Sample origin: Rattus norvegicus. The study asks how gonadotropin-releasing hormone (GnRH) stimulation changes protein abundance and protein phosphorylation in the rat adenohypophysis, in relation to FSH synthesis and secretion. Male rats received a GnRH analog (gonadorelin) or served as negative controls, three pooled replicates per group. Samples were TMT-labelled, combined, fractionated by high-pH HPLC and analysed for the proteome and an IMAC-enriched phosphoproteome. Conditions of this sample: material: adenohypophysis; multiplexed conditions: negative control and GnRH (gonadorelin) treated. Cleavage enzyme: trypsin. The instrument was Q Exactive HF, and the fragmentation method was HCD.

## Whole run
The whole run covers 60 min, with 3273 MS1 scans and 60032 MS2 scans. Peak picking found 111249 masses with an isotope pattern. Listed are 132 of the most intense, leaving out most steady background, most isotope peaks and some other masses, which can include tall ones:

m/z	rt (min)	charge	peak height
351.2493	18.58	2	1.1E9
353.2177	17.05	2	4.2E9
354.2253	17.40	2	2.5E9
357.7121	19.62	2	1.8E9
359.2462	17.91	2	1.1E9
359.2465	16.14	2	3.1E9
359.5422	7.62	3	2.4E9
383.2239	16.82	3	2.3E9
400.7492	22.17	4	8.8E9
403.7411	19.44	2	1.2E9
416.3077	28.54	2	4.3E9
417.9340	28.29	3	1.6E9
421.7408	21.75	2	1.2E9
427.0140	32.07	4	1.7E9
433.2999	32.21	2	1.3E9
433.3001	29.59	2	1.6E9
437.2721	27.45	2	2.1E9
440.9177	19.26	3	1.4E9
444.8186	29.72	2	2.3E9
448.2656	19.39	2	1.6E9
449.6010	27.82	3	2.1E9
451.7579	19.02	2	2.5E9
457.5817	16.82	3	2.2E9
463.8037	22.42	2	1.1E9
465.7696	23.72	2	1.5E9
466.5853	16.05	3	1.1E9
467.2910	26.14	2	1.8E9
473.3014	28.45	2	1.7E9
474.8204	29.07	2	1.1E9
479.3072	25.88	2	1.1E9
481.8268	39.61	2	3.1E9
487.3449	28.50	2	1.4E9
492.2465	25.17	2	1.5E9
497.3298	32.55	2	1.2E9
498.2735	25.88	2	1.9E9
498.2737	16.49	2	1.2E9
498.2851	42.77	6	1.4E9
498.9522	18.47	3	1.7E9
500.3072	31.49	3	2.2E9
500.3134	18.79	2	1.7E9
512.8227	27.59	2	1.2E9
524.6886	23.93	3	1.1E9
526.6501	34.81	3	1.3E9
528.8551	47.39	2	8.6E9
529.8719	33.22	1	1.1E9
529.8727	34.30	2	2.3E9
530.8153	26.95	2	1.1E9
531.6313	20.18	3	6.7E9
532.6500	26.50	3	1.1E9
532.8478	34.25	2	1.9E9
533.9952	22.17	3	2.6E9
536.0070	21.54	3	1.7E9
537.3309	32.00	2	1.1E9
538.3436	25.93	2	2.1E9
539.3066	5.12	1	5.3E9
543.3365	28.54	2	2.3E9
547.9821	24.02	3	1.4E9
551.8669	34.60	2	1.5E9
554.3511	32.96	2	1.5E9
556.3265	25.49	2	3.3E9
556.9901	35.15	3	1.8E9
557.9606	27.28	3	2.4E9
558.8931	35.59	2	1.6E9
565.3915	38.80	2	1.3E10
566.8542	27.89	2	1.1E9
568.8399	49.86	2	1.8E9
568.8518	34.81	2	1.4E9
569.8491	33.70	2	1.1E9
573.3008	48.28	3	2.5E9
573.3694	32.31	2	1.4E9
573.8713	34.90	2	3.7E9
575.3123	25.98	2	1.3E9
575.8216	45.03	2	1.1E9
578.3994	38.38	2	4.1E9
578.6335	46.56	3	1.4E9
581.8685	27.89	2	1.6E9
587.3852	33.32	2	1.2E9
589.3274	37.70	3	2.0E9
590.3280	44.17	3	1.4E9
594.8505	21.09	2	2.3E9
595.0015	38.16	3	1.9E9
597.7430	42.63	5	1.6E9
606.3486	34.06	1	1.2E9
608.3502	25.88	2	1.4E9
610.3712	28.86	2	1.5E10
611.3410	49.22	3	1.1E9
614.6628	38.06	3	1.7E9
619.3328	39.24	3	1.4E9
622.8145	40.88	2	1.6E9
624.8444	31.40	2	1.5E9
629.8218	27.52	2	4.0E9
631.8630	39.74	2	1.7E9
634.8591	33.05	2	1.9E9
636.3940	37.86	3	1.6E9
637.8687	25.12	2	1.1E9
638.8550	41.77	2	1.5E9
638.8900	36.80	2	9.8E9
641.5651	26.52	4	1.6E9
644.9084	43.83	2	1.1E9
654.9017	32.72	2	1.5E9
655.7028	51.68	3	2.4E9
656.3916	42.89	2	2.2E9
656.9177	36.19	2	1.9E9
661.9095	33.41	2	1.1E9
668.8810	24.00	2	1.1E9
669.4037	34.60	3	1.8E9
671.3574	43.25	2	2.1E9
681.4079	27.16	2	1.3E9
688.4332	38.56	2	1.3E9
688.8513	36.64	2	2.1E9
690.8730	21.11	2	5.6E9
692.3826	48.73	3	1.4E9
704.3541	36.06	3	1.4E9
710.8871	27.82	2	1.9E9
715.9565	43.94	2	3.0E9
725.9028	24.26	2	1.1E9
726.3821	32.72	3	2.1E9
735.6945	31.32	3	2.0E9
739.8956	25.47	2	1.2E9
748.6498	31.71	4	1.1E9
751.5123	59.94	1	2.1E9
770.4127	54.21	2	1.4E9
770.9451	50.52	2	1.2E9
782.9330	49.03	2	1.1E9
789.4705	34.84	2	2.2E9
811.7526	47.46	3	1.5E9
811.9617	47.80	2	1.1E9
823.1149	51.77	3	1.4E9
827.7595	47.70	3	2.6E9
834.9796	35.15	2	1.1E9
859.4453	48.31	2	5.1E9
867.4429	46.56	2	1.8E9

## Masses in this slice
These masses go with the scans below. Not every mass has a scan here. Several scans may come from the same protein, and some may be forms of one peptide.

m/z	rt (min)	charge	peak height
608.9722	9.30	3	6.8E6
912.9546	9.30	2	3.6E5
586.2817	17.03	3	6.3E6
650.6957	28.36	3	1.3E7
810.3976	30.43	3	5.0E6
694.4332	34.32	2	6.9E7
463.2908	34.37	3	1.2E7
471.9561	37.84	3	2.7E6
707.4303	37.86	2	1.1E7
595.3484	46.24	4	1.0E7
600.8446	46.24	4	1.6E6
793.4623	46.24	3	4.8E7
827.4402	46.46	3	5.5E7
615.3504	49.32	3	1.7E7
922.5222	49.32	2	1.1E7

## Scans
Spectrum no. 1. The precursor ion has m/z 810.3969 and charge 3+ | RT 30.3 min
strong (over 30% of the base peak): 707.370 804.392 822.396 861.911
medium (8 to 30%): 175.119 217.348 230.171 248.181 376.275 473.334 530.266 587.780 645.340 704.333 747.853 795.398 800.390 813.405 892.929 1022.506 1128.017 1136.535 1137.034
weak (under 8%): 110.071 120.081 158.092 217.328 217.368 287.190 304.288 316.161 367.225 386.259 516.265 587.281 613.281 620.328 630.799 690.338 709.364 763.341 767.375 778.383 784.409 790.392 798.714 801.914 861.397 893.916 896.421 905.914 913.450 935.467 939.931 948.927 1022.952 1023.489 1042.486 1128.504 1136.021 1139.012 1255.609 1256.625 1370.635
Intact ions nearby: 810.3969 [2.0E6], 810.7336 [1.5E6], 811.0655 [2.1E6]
Peaks accounted for: 175.12 y1 +R; 620.33 y6; 707.37 y7 +S; 822.40 y8 +N[+0.9840]; 935.47 y9 +L; 1022.51 y10 +S; 1256.63 y12 +SF; 1370.64 y13 +N; 892.93 y16 2+ +REE; 287.19 b1 +[+229.1629]-G; 386.26 b2 +V; 645.34 b5 +SGD; 530.27 b8 2+ +REE; 587.28 b9 2+ +N; 630.80 b10 2+ +S; 704.33 b11 2+ +F; 747.85 b12 2+ +S; 804.39 b13 2+ +L; 861.91 b14 2+ +N[+0.9840]; 948.93 b16 2+ +SS; 1128.02 b20 2+; 158.09 y1-NH3; 316.16 y3-NH3; 690.34 y7-NH3; 784.41 b6-NH3; 913.45 b7-NH3; 1042.49 b8-NH3; 795.40 b13-H2O 2+; 896.42 b15-H2O 2+; 939.93 b16-H2O 2+; 120.08 Imm-F; 230.17 cleaved tag
Match: [+229.1629]-GVSGDREENSFSLN[+0.9840]SSISSAR
Est. probability: 99%

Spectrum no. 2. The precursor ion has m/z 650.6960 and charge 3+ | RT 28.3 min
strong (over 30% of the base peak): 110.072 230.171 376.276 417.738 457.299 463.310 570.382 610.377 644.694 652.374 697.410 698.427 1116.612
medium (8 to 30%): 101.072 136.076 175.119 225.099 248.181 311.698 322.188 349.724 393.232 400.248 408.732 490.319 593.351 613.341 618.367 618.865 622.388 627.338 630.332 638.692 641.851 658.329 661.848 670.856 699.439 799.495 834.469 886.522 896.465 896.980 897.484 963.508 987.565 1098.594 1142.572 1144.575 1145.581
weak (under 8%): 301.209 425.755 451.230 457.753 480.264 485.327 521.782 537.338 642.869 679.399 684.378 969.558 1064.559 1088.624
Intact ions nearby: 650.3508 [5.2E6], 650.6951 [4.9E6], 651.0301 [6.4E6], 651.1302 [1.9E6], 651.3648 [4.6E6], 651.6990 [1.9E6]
Peaks accounted for: 376.28 y1 +K[+229.1629]; 463.31 y2 +S; 610.38 y3 +F; 697.41 y4 +S; 834.47 y5 +H; 417.74 y5 2+; 963.51 y6 +E; 1064.56 y7 +T; 301.21 b1 +[+229.1629]-A; 457.30 b3 +GV; 570.38 b4 +I; 799.50 b6 +QT; 886.52 b7 +S; 987.57 b8 +T; 1116.61 b9 +E; 627.34 b10 2+ +H; 670.86 b11 2+ +S; 593.35 y3-NH3; 679.40 y4-H2O; 408.73 y5-H2O 2+; 969.56 b8-H2O; 1098.59 b9-H2O; 661.85 b11-H2O 2+; 1088.62 a9; 644.69 p-H2O 3+; 225.10 internal HS; 101.07 Imm-Q; 110.07 Imm-H; 230.17 cleaved tag
Match: [+229.1629]-AGVIQTSTEHSFSK[+229.1629]
Est. probability: 99%

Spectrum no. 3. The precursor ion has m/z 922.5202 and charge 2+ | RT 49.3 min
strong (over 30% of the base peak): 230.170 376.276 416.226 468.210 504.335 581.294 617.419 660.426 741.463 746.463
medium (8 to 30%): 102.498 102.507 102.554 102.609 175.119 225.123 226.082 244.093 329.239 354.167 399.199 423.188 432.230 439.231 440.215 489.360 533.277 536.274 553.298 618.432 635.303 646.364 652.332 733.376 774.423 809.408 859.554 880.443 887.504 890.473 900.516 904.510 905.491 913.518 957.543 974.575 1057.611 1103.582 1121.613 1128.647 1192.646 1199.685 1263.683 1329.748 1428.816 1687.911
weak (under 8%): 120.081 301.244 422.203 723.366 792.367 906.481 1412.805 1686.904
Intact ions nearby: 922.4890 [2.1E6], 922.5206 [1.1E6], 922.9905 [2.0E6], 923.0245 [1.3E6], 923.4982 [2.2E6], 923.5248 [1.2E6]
Peaks accounted for: 175.12 y1 +R; 416.23 y4 +PGS; 741.46 y7 +LLV; 957.54 y9 +TD; 1412.81 y13; 432.23 b2 +[+229.1629]-SD; 533.28 b3 +T; 646.36 b4 +L; 774.42 b5 +Q; 887.50 b6 +I; 1103.58 b8 +TD; 1329.75 b10 +LL; 1428.82 b11 +V; 399.20 y4-NH3; 913.52 p-H2O 2+; 230.17 cleaved tag
Match: [+229.1629]-SDTLQITDLLVPGSR
Est. probability: 99%

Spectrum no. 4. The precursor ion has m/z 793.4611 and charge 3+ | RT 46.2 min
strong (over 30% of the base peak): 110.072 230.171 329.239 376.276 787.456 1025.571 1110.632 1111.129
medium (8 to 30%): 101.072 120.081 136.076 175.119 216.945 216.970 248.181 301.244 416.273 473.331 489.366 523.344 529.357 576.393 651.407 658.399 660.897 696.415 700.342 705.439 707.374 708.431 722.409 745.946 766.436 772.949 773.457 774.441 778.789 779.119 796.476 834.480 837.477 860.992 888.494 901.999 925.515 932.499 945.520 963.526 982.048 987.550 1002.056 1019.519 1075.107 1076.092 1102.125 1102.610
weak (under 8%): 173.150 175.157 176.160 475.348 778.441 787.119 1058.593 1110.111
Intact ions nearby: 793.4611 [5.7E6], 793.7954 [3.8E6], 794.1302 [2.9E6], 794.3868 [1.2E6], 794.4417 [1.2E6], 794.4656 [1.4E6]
Peaks accounted for: 376.28 y1 +K[+229.1629]; 489.37 y2 +L; 576.39 y3 +S; 705.44 y4 +E; 834.48 y5 +E; 963.53 y6 +E; 660.90 y7 2+ +K[+229.1629]; 696.42 y8 2+ +A; 745.95 y9 2+ +V; 796.48 y10 2+ +T; 860.99 y11 2+ +E; 925.52 y12 2+ +E; 982.05 y13 2+ +I; 1025.57 y14 2+ +S; 329.24 b1 +[+229.1629]-V; 416.27 b2 +S; 529.36 b3 +I; 658.40 b4 +E; 888.49 b6 +ET; 987.55 b7 +V; 1058.59 b8 +A; 708.43 b9 2+ +K[+229.1629]; 772.95 b10 2+ +E; 837.48 b11 2+ +E; 902.00 b12 2+ +E; 945.52 b13 2+ +S; 1002.06 b14 2+ +L; 301.24 a1; 787.46 p-H2O 3+; 230.17 cleaved tag; 773.46 b10 2+ iso1
Match: [+229.1629]-VSIEETVAK[+229.1629]EEESLK[+229.1629]
Est. probability: 99%

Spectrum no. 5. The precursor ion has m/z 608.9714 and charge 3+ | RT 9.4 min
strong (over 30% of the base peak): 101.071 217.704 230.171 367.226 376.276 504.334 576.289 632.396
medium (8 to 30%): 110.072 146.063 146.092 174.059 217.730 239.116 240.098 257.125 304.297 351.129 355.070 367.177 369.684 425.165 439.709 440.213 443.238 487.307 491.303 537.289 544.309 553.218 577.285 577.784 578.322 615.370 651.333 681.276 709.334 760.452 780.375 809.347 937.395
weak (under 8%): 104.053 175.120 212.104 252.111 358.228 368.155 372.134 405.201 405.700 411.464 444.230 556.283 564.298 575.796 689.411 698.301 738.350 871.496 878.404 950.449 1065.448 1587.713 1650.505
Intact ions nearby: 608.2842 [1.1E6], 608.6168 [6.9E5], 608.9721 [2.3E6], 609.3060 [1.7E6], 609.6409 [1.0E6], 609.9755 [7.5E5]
Peaks accounted for: 376.28 y1 +K[+229.1629]; 504.33 y2 +Q; 632.40 y3 +Q; 760.45 y4 +Q; 174.06 b1 +[+42.0106]-M; 425.17 b3 +NH; 553.22 b4 +Q; 681.28 b5 +Q; 809.35 b6 +Q; 937.40 b7 +Q; 1065.45 b8 +Q; 487.31 y2-NH3; 615.37 y3-NH3; 564.30 y7-NH3 2+; 146.06 a1; 101.07 Imm-Q; 104.05 Imm-M; 110.07 Imm-H; 230.17 cleaved tag
Match: [+42.0106]-MNHQQQQQQQQK[+229.1629]
Est. probability: 99%

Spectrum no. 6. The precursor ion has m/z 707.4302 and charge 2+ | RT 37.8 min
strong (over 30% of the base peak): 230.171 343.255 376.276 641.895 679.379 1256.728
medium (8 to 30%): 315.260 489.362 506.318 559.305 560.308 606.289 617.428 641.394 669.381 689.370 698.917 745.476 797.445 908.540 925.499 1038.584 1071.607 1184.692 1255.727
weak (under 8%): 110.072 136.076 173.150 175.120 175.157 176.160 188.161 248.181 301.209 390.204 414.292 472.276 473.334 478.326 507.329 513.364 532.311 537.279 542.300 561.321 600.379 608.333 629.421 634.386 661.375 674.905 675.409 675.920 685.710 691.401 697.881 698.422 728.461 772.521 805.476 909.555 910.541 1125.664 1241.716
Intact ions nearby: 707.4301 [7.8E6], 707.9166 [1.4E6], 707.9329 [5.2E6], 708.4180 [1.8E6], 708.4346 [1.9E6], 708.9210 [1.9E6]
Peaks accounted for: 376.28 y1 +K[+229.1629]; 489.36 y2 +L; 745.48 y4 +QQ; 908.54 y5 +Y; 1071.61 y6 +Y; 343.26 b1 +[+229.1629]-L; 506.32 b2 +Y; 669.38 b3 +Y; 797.45 b4 +Q; 925.50 b5 +Q; 1038.58 b6 +L; 315.26 a1; 478.33 a2; 698.42 p-H2O 2+; 698.92 p-NH3 2+; 136.08 Imm-Y; 230.17 cleaved tag
Match: [+229.1629]-LYYQQLK[+229.1629]
Est. probability: 99%

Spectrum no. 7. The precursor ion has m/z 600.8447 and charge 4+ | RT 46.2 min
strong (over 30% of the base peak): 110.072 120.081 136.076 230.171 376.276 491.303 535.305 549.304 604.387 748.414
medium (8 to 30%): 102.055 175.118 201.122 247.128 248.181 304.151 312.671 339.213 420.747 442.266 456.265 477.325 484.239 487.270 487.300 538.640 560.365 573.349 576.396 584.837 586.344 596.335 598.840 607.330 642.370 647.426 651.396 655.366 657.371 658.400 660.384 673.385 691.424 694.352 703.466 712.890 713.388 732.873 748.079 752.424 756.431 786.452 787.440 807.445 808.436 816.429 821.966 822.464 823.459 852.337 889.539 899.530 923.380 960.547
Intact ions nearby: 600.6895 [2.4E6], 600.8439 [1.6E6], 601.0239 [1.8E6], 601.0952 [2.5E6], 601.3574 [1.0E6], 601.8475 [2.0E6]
Peaks accounted for: none
Match: none found

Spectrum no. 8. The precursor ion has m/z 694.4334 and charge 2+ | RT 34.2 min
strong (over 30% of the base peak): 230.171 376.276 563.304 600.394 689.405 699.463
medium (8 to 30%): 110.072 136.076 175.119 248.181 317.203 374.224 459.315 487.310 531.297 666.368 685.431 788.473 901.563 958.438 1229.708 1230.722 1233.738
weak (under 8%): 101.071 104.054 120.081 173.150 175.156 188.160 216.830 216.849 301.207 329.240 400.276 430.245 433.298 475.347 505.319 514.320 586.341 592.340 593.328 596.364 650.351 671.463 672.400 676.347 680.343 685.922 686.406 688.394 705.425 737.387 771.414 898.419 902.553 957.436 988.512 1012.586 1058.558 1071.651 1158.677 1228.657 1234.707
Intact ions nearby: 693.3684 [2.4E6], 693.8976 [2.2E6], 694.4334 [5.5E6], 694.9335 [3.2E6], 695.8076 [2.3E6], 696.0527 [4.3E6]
Peaks accounted for: 376.28 y1 +K[+229.1629]; 505.32 y2 +E; 689.41 y4 +PS; 788.47 y5 +V; 901.56 y6 +L; 317.20 b1 +[+229.1629]-S; 374.22 b2 +G; 487.31 b3 +I; 600.39 b4 +L; 699.46 b5 +V; 1012.59 b8 +PSE; 459.32 a3; 671.46 a5; 685.43 p-H2O 2+; 685.92 p-NH3 2+; 230.17 cleaved tag
Match: [+229.1629]-SGILVPSEK[+229.1629]
Est. probability: 99%

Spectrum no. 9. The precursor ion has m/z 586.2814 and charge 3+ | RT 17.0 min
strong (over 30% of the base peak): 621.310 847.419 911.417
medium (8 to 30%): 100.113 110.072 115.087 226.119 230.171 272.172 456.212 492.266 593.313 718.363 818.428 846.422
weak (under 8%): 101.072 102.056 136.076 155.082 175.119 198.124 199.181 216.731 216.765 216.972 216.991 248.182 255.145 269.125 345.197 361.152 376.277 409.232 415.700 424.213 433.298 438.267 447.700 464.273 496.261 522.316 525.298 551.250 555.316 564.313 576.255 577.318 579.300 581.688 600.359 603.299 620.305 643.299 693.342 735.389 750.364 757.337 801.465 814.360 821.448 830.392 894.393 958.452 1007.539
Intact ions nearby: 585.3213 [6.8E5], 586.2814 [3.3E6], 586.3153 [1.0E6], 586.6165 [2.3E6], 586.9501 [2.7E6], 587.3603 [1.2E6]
Peaks accounted for: 175.12 y1 +R; 272.17 y2 +P; 409.23 y3 +H; 496.26 y4 +S; 643.30 y5 +M[+15.9949]; 757.34 y6 +N; 814.36 y7 +G; 911.42 y8 +P; 456.21 y8 2+; 345.20 b1 +[+229.1629]-D; 492.27 b2 +F; 621.31 b3 +E; 718.36 b4 +P; 846.42 b5 +Q; 255.15 y2-NH3; 579.30 y5-CH4SO; 693.34 y6-CH4SO; 750.36 y7-CH4SO; 847.42 y8-CH4SO; 894.39 y8-NH3; 424.21 y8-CH4SO 2+; 447.70 y8-NH3 2+; 603.30 b3-H2O; 464.27 a2; 593.31 a3; 818.43 a5; 155.08 internal PG; 198.12 internal PQ-CO; 226.12 internal PQ; 269.13 internal PGN; 101.07 Imm-Q; 102.06 Imm-E; 110.07 Imm-H; 230.17 cleaved tag
Match: [+229.1629]-DFEPQPGNM[+15.9949]SHPR
Est. probability: 99%

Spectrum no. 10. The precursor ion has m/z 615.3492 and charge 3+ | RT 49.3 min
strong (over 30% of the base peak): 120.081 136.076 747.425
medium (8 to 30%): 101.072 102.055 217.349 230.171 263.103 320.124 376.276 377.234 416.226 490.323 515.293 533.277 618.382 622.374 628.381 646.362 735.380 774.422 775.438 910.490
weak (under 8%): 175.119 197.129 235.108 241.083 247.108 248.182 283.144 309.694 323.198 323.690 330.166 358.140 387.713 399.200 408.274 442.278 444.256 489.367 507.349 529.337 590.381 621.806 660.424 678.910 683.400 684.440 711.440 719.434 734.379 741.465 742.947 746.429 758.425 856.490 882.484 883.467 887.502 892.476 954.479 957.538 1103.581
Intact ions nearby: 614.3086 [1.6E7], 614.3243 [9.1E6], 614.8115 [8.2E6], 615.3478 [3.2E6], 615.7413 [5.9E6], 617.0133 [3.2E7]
The same neutral mass as scan 3, at another charge and at about the same time. Recurring here: that scan's b4, b5, b6, b8, y1, y4, y7 and y9.
Peaks accounted for: 175.12 y1 +R; 416.23 y4 +PGS; 515.29 y5 +V; 628.38 y6 +L; 741.47 y7 +L; 856.49 y8 +D; 957.54 y9 +T; 533.28 b3 +[+229.1629]-SDT; 646.36 b4 +L; 774.42 b5 +Q; 887.50 b6 +I; 1103.58 b8 +TD; 399.20 y4-NH3; 746.43 a5; 101.07 Imm-Q; 230.17 cleaved tag
Match: [+229.1629]-SDTLQITDLLVPGSR
Est. probability: 99%

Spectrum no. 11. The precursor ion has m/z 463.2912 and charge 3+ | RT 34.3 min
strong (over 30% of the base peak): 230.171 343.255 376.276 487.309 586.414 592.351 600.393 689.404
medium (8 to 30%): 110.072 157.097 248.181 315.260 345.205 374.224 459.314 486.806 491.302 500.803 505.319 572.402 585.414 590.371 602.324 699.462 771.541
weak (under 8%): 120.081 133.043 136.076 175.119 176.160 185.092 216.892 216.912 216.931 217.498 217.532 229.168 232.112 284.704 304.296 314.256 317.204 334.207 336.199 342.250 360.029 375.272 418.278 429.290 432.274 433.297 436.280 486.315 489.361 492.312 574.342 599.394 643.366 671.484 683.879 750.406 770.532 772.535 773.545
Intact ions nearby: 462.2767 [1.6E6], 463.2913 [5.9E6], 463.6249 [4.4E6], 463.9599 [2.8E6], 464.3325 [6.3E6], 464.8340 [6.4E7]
Same neutral mass as scan 8, in a different charge state and at about the same time. The peaks in common include scan 8's b1, b2, b3, b4, b5, y1, y2 and y4.
Peaks accounted for: 376.28 y1 +K[+229.1629]; 505.32 y2 +E; 592.35 y3 +S; 689.40 y4 +P; 345.21 y4 2+; 317.20 b1 +[+229.1629]-S; 374.22 b2 +G; 487.31 b3 +I; 600.39 b4 +L; 699.46 b5 +V; 574.34 y3-H2O; 336.20 y4-H2O 2+; 459.31 a3; 572.40 a4; 157.10 internal PS-CO; 185.09 internal PS; 230.17 cleaved tag
Match: [+229.1629]-SGILVPSEK[+229.1629]
Est. probability: 99%

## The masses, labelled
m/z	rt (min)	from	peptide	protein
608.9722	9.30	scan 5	[+42.0106]-MNHQQQQQQQQK[+229.1629]	Usp7
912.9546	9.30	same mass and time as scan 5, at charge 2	[+42.0106]-MNHQQQQQQQQK[+229.1629]	Usp7
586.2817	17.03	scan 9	[+229.1629]-DFEPQPGNM[+15.9949]SHPR	Usp7
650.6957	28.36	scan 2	[+229.1629]-AGVIQTSTEHSFSK[+229.1629]	a variant or close relative of Map2
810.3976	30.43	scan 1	[+229.1629]-GVSGDREENSFSLN[+0.9840]SSISSAR	Map2
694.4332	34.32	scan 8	[+229.1629]-SGILVPSEK[+229.1629]	Map2
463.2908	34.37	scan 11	[+229.1629]-SGILVPSEK[+229.1629]	Map2
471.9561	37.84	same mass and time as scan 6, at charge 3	[+229.1629]-LYYQQLK[+229.1629]	Usp7
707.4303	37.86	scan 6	[+229.1629]-LYYQQLK[+229.1629]	Usp7
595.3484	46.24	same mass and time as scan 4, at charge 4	[+229.1629]-VSIEETVAK[+229.1629]EEESLK[+229.1629]	Map2
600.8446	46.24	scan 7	unknown	-
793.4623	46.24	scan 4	[+229.1629]-VSIEETVAK[+229.1629]EEESLK[+229.1629]	Map2
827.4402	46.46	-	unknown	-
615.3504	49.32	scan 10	[+229.1629]-SDTLQITDLLVPGSR	Map2
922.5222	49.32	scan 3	[+229.1629]-SDTLQITDLLVPGSR	Map2

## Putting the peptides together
- Scans 1, 2, 3, 4, 8, 10 and 11: 5 peptides of Microtubule-associated protein 2 (Map2, P15146) or of its close relatives.
- Scans 5, 6 and 9: 3 peptides of Ubiquitin carboxyl-terminal hydrolase 7 (Usp7, Q4VSI4). These scans cover residues 1-12, 877-883 and 1063-1075 of its 1103 residues.